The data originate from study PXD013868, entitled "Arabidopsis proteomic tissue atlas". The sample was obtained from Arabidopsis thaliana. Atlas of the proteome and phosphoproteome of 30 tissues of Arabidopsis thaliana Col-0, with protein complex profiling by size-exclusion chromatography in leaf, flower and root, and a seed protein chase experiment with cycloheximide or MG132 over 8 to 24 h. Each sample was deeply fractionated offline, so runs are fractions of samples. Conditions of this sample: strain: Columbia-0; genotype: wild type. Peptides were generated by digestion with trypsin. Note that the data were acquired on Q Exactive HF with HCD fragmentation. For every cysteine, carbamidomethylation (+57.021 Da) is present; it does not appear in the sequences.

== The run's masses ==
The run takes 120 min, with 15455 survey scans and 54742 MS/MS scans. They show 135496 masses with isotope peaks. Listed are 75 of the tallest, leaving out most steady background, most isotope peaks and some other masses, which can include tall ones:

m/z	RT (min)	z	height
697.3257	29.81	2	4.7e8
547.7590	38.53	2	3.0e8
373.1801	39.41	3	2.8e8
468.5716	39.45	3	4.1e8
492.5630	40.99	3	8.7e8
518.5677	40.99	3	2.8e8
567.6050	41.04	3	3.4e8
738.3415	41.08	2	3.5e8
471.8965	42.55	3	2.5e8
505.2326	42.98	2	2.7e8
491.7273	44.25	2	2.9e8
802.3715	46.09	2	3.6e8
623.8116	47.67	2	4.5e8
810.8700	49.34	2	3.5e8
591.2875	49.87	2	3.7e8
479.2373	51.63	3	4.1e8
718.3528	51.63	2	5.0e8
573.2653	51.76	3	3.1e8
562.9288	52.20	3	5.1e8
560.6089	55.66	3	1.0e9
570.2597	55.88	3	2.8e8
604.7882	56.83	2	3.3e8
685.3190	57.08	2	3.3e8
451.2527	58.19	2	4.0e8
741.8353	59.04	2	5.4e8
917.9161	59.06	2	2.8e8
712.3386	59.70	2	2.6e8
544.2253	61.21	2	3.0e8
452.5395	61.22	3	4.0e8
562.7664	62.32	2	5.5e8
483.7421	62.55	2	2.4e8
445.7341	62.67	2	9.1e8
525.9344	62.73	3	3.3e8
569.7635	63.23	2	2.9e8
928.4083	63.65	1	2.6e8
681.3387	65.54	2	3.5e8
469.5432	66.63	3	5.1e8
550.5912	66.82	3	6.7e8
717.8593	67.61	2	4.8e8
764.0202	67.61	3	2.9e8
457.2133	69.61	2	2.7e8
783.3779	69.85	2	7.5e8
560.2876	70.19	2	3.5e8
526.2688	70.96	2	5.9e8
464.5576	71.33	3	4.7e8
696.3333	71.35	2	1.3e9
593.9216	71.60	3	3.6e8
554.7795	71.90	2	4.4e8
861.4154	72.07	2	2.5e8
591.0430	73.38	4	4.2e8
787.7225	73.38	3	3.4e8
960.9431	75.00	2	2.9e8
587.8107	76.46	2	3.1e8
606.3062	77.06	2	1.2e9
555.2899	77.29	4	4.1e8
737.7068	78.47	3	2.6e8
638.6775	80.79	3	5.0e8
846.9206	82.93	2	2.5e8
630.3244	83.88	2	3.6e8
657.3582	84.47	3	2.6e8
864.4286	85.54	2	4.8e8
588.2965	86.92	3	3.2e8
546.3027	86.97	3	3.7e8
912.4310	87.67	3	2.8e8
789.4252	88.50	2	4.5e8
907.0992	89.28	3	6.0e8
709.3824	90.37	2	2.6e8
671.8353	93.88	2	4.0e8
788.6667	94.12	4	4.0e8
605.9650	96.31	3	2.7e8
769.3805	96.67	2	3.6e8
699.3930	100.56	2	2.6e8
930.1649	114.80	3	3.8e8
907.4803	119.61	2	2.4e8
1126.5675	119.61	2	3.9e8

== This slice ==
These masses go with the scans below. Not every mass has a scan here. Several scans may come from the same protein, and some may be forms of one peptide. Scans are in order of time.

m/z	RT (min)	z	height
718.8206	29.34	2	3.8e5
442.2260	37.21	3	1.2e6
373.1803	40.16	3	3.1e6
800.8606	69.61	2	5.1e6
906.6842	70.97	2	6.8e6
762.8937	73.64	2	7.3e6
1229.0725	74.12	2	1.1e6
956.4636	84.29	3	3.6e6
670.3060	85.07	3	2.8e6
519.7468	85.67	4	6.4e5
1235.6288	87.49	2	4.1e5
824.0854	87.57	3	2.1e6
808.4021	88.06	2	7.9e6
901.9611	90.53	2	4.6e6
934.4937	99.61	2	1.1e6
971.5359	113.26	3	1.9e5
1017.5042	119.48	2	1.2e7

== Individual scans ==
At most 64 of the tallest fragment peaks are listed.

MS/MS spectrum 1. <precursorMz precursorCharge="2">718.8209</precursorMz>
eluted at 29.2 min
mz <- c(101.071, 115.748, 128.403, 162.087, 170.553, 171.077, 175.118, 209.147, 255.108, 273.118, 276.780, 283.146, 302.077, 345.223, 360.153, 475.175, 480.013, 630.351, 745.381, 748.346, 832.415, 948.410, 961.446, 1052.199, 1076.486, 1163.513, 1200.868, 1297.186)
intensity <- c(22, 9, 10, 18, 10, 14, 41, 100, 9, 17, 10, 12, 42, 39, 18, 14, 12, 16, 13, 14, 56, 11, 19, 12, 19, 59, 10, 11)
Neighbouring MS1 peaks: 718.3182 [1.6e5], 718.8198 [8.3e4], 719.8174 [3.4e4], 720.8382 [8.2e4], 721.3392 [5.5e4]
Leading candidate: SGQSDESDGEVAVR as its M+1 isotope 99%
Source protein: Pre-mRNA-splicing factor ATP-dependent RNA helicase DEAH1 (ESP3, Q8VY00)
Ions assigned:
immonium Q 101.071
y1 175.118
b3-H2O 255.108
b3 273.118
y3 345.223
b4 360.153
b5 475.175
y6 630.351
y7 745.381
y8 832.415
y9 961.446
y10 1076.486
y11 1163.513

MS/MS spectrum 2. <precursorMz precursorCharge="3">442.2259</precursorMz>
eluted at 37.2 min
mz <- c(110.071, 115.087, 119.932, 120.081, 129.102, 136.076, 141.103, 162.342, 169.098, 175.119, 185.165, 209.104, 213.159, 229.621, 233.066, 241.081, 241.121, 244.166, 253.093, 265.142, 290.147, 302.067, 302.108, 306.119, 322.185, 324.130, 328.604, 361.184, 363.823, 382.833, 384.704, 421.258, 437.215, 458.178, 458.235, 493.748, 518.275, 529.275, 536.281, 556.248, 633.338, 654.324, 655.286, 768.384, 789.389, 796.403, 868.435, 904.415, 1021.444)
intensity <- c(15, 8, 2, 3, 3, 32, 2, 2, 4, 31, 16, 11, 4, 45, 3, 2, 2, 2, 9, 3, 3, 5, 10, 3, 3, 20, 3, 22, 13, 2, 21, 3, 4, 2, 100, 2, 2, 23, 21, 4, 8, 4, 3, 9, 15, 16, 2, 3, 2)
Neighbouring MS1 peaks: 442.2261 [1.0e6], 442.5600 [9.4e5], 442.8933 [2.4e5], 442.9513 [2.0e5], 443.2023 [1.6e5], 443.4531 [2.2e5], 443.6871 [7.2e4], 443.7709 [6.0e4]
Leading candidate: VIAHDPYAPADR 99%
Source protein: D-3-phosphoglycerate dehydrogenase 1, chloroplastic (PGDH1, O49485)
Ions assigned:
immonium H 110.071
immonium Y 136.076
int AP-CO 141.103
int AP 169.098
y1 175.119
a2 185.165
int AH 209.104
b2 213.159
y4 2+ 229.621
int HD 253.093
y5 2+ 265.142
y2 290.147
int AHD 324.130
y3 361.184
b4 421.258
int IAHD 437.215
y4 458.235
b10 2+ 518.275
y5 529.275
b5 536.281
b6 633.338
y7 789.389
b7 796.403
y8 904.415

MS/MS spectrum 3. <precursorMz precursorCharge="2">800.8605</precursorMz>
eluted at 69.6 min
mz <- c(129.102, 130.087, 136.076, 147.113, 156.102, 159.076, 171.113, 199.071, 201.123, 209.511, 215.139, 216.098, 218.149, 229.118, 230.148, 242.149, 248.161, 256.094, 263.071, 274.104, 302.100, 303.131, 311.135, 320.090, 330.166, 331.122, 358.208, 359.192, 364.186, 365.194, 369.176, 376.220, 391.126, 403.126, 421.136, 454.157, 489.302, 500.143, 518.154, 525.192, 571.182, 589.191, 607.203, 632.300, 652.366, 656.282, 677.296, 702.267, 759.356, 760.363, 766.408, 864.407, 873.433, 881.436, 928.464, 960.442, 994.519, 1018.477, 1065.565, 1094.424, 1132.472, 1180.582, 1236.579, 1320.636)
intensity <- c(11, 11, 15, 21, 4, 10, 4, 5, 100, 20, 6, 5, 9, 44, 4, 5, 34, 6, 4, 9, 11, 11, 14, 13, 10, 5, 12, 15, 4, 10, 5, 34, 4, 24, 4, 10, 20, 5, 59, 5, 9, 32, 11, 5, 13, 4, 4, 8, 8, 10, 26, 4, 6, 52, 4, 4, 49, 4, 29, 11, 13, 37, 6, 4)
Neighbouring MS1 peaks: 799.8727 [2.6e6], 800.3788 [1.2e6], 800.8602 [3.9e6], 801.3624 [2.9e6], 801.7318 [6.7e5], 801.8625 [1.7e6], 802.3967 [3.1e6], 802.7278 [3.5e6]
Leading candidate: ESGM[Oxidation]DALDNYLQTK 99%
Source protein: Aldehyde dehydrogenase family 2 member C4 (ALDH2C4, Q56YU0)
Ions assigned:
y1-H2O 129.102
y1-NH3 130.087
immonium Y 136.076
y1 147.113
b2-H2O 199.071
int LD-CO 201.123
int LD 229.118
y2-H2O 230.148
int LQ 242.149
y2 248.161
b3-H2O 256.094
int M[Oxidation]D 263.071
b3 274.104
int GM[Oxidation]D 320.090
y3-H2O 358.208
y3-NH3 359.192
y3 376.220
int GM[Oxidation]DA 391.126
b4-H2O 403.126
b4 421.136
y4 489.302
b5-H2O 518.154
b6-H2O 589.191
b6 607.203
y5 652.366
y6 766.408
y7-NH3 864.407
y7 881.436
y8 994.519
y9 1065.565
y10 1180.582
y12-CH4SO 1320.636

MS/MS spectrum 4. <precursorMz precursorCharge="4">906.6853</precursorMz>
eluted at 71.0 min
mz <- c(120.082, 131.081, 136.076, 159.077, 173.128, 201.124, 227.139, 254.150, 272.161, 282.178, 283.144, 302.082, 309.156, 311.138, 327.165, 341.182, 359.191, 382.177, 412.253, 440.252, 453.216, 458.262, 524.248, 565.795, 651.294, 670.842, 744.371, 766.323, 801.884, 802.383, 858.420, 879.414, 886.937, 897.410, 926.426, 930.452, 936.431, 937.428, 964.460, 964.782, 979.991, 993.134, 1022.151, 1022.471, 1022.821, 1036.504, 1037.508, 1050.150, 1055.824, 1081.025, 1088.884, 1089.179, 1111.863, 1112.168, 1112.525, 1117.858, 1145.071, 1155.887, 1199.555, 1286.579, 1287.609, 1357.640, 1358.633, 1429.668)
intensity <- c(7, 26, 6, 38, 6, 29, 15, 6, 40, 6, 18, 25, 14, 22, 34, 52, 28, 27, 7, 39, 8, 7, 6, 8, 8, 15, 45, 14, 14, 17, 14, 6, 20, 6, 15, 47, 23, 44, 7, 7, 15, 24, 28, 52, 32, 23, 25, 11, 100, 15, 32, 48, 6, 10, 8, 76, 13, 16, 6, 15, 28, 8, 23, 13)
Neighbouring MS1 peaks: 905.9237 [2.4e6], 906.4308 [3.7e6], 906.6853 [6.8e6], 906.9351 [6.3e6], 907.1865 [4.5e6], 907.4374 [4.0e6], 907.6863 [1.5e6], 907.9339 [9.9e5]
Leading candidate: SAISVTSSLDEEDKSDVSGLDFGTENTRPVHSSR as its M+1 isotope 99%
Source protein: Pre-mRNA-splicing factor ATP-dependent RNA helicase DEAH7 (CUV, F4K2E9)
Ions assigned:
immonium F 120.082
a2 131.081
b2 159.077
int IS-CO 173.128
int IS 201.124
b3-H2O 254.150
b3 272.161
b4-H2O 341.182
b4 359.191
b5-H2O 440.252
b5 458.262
y12 2+ 670.842
y13 2+ 744.371
y14 2+ 801.884
y14 2+ isotope 802.383
y15 2+ 858.420
y16 2+ 886.937
y25 3+ 926.426
y17 2+ 930.452
y18 2+ 979.991
y27 3+ 993.134
y28 3+ 1022.151
y19 2+ 1037.508
y29 3+ 1055.824
y20 2+ 1081.025
y31 3+ 1117.858
y21 2+ 1145.071

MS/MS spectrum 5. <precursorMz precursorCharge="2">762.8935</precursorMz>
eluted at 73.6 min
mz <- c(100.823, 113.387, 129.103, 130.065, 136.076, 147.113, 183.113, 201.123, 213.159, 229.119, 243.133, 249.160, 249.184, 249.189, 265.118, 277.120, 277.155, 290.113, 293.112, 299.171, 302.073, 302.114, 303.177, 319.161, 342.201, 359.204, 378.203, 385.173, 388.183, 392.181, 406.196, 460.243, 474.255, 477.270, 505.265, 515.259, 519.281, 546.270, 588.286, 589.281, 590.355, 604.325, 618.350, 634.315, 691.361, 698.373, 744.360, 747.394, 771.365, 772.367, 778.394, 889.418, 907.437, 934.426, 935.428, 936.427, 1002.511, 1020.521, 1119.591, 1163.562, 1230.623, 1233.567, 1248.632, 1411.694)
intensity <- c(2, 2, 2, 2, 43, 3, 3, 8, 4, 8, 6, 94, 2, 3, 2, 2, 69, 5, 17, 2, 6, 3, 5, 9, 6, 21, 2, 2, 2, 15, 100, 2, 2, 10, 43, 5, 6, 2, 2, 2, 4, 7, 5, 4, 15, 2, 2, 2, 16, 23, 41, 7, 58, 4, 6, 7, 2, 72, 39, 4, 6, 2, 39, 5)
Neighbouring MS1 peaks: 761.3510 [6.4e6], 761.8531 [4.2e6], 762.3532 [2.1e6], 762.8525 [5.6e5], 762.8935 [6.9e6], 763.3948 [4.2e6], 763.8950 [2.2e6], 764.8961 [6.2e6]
Leading candidate: LYEVLESSVVSGDK 99%
Source protein: F28C11.8 (Q9LQD2)
Ions assigned:
y1-H2O 129.103
immonium Y 136.076
y1 147.113
int EV-CO 201.123
int VL 213.159
int EV 229.119
int LE 243.133
a2 249.160
int YE-CO 265.118
b2 277.155
int YE 293.112
y3 319.161
int EVL 342.201
a3 378.203
b3-H2O 388.183
int YEV 392.181
b3 406.196
a4 477.270
b4 505.265
a5 590.355
y6 604.325
b5 618.350
y7 691.361
b6 747.394
y8 778.394
y9-H2O 889.418
y9 907.437
b9-H2O 1002.511
b9 1020.521
b10 1119.591
y12-H2O 1230.623
y12 1248.632
y13 1411.694

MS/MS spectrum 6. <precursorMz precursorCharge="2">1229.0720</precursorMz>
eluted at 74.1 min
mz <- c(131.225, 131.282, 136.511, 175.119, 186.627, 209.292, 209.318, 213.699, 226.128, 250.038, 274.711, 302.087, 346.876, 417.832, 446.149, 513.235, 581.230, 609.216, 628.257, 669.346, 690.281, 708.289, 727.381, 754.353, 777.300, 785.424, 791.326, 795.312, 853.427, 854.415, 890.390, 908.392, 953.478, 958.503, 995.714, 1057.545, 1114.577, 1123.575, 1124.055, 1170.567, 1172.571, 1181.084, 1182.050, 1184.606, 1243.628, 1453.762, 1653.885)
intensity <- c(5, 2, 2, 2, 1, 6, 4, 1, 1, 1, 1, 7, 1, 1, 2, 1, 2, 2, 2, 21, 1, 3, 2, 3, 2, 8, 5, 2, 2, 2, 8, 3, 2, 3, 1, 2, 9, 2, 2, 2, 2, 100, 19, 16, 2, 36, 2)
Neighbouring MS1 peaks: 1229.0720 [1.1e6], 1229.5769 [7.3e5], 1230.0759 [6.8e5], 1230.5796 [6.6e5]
Leading candidate: not identified

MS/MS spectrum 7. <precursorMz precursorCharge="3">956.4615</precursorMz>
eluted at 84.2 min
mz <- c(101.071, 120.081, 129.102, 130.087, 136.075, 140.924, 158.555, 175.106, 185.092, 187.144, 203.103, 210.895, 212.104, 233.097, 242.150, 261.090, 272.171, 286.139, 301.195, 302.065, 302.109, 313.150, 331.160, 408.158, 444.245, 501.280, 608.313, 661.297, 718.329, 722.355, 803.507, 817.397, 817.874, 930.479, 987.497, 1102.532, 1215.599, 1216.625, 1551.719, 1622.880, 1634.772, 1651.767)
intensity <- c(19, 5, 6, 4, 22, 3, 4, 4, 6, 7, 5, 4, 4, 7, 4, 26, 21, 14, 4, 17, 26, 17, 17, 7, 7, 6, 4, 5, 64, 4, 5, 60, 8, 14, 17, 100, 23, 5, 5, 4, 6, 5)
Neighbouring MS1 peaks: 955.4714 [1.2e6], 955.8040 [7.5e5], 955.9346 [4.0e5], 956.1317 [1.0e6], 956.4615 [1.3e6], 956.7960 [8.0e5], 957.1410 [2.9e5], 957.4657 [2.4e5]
Leading candidate: TTQLTQYLHEDGYTIN[Deamidated]GIVGCTQPR as its M+1 isotope 90%
Source protein: Pre-mRNA-splicing factor ATP-dependent RNA helicase DEAH7 (CUV, F4K2E9)
Ions assigned:
immonium Q 101.071
immonium Y 136.075
a2 175.106
b2-H2O 185.092
b2 203.103
int QL 242.150
y2 272.171
int IN[Deamidated]G 286.139
b3-H2O 313.150
b3 331.160
b4 444.245
y4 501.280
y6 718.329
y7 817.397
b14-NH3 2+ 817.874
y8 930.479
y9 987.497
y10 1102.532
b10 1215.599
b14 1651.767

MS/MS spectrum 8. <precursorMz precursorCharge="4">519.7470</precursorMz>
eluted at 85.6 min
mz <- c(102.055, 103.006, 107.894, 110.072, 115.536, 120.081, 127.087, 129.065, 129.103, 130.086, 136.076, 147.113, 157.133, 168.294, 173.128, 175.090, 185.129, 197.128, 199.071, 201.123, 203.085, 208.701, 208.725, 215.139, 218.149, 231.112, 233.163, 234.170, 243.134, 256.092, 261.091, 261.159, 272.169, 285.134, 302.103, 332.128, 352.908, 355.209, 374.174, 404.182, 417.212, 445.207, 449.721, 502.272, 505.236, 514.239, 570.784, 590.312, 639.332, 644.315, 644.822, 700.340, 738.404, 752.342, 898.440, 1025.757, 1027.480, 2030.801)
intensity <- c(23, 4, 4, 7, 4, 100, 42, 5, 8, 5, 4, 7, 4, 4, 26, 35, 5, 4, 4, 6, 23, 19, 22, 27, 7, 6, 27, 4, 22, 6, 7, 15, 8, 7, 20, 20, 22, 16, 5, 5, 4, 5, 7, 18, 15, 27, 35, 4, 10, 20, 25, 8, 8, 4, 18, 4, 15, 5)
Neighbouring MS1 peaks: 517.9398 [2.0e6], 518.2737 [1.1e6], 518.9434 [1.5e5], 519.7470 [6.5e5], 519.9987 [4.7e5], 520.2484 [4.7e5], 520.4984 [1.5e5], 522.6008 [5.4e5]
Leading candidate: AMELAGSEFLECVHFHAK 99%
Source protein: Metal-dependent protein hydrolase (At3g49320, A0A654FE90)
Ions assigned:
immonium E 102.055
immonium H 110.072
immonium F 120.081
int AG 129.065
y1-H2O 129.103
y1-NH3 130.086
y1 147.113
int LA-CO 157.133
a2 175.090
int LA 185.129
y2-NH3 201.123
b2 203.085
y2 218.149
int FL-CO 233.163
y4-NH3 2+ 243.134
int ME 261.091
int FL 261.159
int HF 285.134
b3 332.128
y3 355.209
int MEL 374.174
b4 445.207
y7 2+ 449.721
y4 502.272
y8-H2O 2+ 505.236
y8 2+ 514.239
y9 2+ 570.784
y5 639.332
y10 2+ 644.315
y10 2+ isotope 644.822
y6 738.404
y7 898.440
y8 1027.480

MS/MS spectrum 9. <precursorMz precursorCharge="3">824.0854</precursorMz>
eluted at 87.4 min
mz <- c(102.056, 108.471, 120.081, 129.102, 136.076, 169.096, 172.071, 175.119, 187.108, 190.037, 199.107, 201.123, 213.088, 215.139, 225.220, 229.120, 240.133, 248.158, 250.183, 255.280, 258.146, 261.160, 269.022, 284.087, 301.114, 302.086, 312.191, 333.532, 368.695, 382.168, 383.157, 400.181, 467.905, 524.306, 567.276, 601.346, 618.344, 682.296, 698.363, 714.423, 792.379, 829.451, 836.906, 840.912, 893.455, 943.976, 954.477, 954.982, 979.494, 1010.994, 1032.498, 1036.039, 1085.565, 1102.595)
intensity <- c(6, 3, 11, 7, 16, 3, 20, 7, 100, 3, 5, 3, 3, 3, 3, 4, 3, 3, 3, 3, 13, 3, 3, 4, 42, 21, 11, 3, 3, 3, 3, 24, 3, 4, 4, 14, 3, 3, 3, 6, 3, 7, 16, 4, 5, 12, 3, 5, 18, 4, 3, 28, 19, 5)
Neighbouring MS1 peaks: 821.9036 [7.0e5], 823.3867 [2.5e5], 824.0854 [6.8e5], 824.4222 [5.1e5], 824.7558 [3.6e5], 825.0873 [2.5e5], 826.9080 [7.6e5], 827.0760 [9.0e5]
Leading candidate: NGEVIATIAEGDKEDVDLAVNAAR 90%
Source protein: Aldehyde dehydrogenase family 2 member C4 (ALDH2C4, Q56YU0)
Ions assigned:
immonium E 102.056
b2 172.071
y1 175.119
int EV-CO 201.123
int TI 215.139
int EV 229.120
int KE-H2O 240.133
int KE 258.146
b3-NH3 284.087
b3 301.114
b4-H2O 382.168
b4-NH3 383.157
b4 400.181
b6-NH3 567.276
y6 601.346
y7 714.423
y15-H2O 2+ 792.379
y8 829.451
y16 2+ 836.906
y17 2+ 893.455
y18 2+ 943.976
y19 2+ 979.494
y20 2+ 1036.039
y21 2+ 1085.565

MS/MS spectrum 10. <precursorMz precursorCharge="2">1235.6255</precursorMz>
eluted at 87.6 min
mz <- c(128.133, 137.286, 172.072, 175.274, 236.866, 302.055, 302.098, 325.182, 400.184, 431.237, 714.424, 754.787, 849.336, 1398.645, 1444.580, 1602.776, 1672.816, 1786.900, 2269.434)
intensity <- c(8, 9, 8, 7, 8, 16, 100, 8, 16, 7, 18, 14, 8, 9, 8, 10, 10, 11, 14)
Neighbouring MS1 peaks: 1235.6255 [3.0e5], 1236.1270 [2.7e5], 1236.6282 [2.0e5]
The same neutral mass as scan 9, at another charge and at about the same time. Recurring here: scan 9's b2, b4 and y7.
Leading candidate: NGEVIATIAEGDKEDVDLAVNAAR 60%
Source protein: Aldehyde dehydrogenase family 2 member C4 (ALDH2C4, Q56YU0), if the peptide is right
Ions assigned:
b2 172.072
int EGD 302.098
b4 400.184
y4 431.237
y7 714.424
y16 1672.816

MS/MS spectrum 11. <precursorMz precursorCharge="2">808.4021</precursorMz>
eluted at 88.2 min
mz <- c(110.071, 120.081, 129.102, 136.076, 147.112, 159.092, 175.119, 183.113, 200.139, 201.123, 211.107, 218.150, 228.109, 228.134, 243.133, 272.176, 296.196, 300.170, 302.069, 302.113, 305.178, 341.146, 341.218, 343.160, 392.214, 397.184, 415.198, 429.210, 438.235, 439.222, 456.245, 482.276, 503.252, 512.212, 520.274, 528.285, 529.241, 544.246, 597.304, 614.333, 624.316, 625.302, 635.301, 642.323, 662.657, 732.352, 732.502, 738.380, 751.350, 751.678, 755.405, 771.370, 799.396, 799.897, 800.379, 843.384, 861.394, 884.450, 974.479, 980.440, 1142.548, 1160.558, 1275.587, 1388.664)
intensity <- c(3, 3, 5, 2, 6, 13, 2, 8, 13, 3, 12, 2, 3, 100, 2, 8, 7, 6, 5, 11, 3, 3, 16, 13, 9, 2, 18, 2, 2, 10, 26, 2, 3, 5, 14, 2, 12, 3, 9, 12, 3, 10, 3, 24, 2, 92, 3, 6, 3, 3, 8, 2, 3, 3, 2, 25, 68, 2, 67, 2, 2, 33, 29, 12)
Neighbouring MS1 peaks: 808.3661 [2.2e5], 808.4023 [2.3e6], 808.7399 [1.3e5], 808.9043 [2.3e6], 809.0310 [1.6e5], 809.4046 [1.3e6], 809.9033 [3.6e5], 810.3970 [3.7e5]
Leading candidate: LNLDWIEPDQSSAK 99%
Source protein: Metal-dependent protein hydrolase (At3g49320, A0A654FE90)
Ions assigned:
y1-H2O 129.102
y1 147.112
immonium W 159.092
a2 200.139
y2-NH3 201.123
b2-NH3 211.107
y2 218.150
b2 228.134
int IE 243.133
int WI-CO 272.176
int WI 300.170
int DW 302.113
y3 305.178
int PDQ 341.146
b3 341.218
int NLD 343.160
y4 392.214
int LDW 415.198
int WIE 429.210
b4-H2O 438.235
b4-NH3 439.222
b4 456.245
y5 520.274
int LDWI 528.285
int NLDW 529.241
a5 614.333
b5-H2O 624.316
b5-NH3 625.302
y6 635.301
b5 642.323
y7 732.352
b6-NH3 738.380
b6 755.405
prec-H2O 2+ 799.396
prec-H2O 2+ isotope 799.897
y8-H2O 843.384
y8 861.394
b7 884.450
y9 974.479
y10-H2O 1142.548
y10 1160.558
y11 1275.587
y12 1388.664

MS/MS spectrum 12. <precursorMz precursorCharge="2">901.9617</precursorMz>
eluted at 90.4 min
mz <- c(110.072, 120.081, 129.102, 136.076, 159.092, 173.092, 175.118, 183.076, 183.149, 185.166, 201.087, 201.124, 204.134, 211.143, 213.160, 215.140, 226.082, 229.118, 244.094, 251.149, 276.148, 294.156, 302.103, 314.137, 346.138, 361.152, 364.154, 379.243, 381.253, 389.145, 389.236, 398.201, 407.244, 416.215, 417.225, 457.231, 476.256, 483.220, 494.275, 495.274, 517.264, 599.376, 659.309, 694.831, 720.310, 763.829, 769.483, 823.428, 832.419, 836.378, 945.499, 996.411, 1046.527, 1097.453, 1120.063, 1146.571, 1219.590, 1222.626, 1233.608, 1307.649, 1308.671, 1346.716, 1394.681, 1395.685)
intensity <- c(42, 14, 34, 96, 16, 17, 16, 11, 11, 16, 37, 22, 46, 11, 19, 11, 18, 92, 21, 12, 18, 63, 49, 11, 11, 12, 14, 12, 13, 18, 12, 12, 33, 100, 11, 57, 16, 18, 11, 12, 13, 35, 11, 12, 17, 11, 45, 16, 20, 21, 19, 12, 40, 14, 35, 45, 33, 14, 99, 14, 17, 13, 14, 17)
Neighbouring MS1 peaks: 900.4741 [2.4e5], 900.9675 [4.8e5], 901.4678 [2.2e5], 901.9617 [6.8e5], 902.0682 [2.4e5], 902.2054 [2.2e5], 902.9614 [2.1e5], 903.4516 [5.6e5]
Leading candidate: VEIDISSNLNELDSVR 90%
Source protein: Pre-mRNA-splicing factor ATP-dependent RNA helicase DEAH1 (ESP3, Q8VY00)
Ions assigned:
y1 175.118
a2 201.124
b2 229.118
b4 457.231
y7 832.419
y8 945.499
y10 1146.571
y11 1233.608
y12 1346.716

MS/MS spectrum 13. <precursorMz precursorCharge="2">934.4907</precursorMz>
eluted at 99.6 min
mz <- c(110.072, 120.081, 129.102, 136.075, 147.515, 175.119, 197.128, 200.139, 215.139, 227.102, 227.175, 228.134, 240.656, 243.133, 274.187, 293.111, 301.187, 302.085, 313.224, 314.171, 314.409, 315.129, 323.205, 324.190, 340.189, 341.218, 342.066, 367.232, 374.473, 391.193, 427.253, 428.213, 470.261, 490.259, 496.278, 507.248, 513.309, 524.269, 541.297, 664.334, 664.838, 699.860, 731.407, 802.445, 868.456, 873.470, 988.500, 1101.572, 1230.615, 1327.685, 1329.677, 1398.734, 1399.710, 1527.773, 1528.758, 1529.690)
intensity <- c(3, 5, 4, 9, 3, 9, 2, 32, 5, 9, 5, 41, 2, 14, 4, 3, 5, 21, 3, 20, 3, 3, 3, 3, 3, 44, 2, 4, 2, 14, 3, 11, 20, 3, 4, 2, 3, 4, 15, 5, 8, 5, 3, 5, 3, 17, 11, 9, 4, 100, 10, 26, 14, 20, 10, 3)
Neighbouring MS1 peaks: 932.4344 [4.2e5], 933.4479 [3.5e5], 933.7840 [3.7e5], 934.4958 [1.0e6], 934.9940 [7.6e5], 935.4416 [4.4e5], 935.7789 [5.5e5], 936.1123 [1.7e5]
Leading candidate: NLLEAPEIDAAQLVTDR 99%
Source protein: Protein transport protein SEC23 G (SEC23G, Q84WI4)
Ions assigned:
y1 175.119
a2 200.139
int LE-CO 215.139
int PE 227.102
int LL 227.175
b2 228.134
int LE 243.133
a3 313.224
int LEA 314.171
b3-H2O 323.205
b3-NH3 324.190
b3 341.218
y3 391.193
int LLEA 427.253
b4 470.261
y4 490.259
b5-NH3 524.269
b5 541.297
y12 2+ 664.334
y13 2+ 699.860
y6 731.407
y7 802.445
y16-H2O 2+ 868.456
y8 873.470
y9 988.500
y10 1101.572
y11 1230.615
y12 1327.685
y13 1398.734
y14 1527.773

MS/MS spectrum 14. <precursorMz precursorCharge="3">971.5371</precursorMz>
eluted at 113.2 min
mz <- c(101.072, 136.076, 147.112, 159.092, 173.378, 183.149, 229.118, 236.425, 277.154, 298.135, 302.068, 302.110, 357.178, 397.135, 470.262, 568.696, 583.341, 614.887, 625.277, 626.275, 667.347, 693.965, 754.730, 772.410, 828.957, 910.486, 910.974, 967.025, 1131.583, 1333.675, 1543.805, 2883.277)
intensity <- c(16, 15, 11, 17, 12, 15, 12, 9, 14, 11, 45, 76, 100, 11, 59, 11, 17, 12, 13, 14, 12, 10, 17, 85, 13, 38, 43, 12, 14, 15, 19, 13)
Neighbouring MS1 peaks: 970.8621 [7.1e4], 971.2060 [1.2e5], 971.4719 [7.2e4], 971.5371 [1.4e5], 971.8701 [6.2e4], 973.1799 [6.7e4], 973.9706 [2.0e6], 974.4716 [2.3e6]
Leading candidate: unknown

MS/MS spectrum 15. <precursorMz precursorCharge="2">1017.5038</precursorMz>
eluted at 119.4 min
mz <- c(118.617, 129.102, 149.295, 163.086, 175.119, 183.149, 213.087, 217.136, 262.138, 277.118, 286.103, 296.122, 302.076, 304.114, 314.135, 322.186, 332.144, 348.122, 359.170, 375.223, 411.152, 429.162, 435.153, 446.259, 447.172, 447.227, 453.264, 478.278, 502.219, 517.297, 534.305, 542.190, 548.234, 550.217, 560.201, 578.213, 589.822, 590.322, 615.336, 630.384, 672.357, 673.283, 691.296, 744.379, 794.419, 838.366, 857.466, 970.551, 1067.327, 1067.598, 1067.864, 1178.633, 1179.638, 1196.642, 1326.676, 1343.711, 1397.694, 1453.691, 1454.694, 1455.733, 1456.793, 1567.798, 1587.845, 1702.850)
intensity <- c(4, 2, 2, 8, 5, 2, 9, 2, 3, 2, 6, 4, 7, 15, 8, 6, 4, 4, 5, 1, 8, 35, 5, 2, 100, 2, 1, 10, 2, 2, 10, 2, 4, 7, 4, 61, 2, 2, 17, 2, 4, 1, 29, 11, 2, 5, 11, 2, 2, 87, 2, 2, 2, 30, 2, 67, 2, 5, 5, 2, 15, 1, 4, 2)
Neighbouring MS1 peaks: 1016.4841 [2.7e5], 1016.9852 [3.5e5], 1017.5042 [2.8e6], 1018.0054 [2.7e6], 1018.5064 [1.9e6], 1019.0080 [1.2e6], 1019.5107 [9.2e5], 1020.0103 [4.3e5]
Leading candidate: [Acetyl]-TSTDMIFEPILEHGVFR 99%
Source protein: HGL1 (AXX17_At3g25510, A0A178VA43)
Ions assigned:
y1 175.119
b2-H2O 213.087
int FE 277.118
int STD-H2O 286.103
int STD 304.114
b3-H2O 314.135
y2 322.186
b3 332.144
int TDM 348.122
b4-H2O 429.162
int STDM 435.153
b4 447.172
y4 478.278
y9 2+ 534.305
a5 550.217
b5-H2O 560.201
b5 578.213
y10-H2O 2+ 589.822
y10-H2O 2+ isotope 590.322
y5 615.336
y11 2+ 672.357
b6-H2O 673.283
b6 691.296
y6 744.379
y13 2+ 794.419
b7 838.366
y7 857.466
y8 970.551
y9 1067.598
y10-H2O 1178.633
y10-H2O isotope 1179.638
y10 1196.642
y11-NH3 1326.676
y11 1343.711
y12 1456.793
y13 1587.845
y14 1702.850

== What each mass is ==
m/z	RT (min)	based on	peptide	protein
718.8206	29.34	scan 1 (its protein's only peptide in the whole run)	SGQSDESDGEVAVR as its M+1 isotope	ESP3 (rests on one peptide)
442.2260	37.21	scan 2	VIAHDPYAPADR	PGDH1
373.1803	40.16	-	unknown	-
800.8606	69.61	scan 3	ESGM[Oxidation]DALDNYLQTK	ALDH2C4
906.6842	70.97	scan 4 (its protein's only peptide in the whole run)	SAISVTSSLDEEDKSDVSGLDFGTENTRPVHSSR as its M+1 isotope	CUV (rests on one peptide)
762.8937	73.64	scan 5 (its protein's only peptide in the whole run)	LYEVLESSVVSGDK	F28C11.8 (Q9LQD2) (rests on one peptide)
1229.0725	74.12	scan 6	unknown	-
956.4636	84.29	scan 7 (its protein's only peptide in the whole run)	TTQLTQYLHEDGYTIN[Deamidated]GIVGCTQPR as its M+1 isotope	CUV (rests on one peptide)
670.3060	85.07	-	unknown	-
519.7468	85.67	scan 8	AMELAGSEFLECVHFHAK	Metal-dependent protein hydrolase (A0A654FE90)
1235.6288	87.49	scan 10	NGEVIATIAEGDKEDVDLAVNAAR (uncertain)	ALDH2C4, if the peptide is right
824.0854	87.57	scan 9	NGEVIATIAEGDKEDVDLAVNAAR	ALDH2C4
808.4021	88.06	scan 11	LNLDWIEPDQSSAK	Metal-dependent protein hydrolase (A0A654FE90)
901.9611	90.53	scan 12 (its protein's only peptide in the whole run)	VEIDISSNLNELDSVR	ESP3 (rests on one peptide)
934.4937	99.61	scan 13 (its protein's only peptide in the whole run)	NLLEAPEIDAAQLVTDR	SEC23G (rests on one peptide)
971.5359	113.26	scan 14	unknown	-
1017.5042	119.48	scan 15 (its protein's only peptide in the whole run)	[Acetyl]-TSTDMIFEPILEHGVFR	HGL1 (A0A178VA43) (rests on one peptide)

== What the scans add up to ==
- Scans 1 and 12: 2 peptides of Pre-mRNA-splicing factor ATP-dependent RNA helicase DEAH1 (ESP3, Q8VY00). These scans cover residues 132-145 and 930-945 of its 1044 residues.
- Scans 3 and 9: 2 peptides of Aldehyde dehydrogenase family 2 member C4 (ALDH2C4, Q56YU0). These scans cover residues 44-67 and 476-489 of its 501 residues. Scan 10 may belong here too.
- Scans 4 and 7: 2 peptides of Pre-mRNA-splicing factor ATP-dependent RNA helicase DEAH7 (CUV, F4K2E9). These scans cover residues 64-97 and 588-612 of its 1255 residues.
- Scans 8 and 11: 2 peptides of Metal-dependent protein hydrolase (At3g49320, A0A654FE90). These scans cover residues 185-198 and 206-223 of its 354 residues.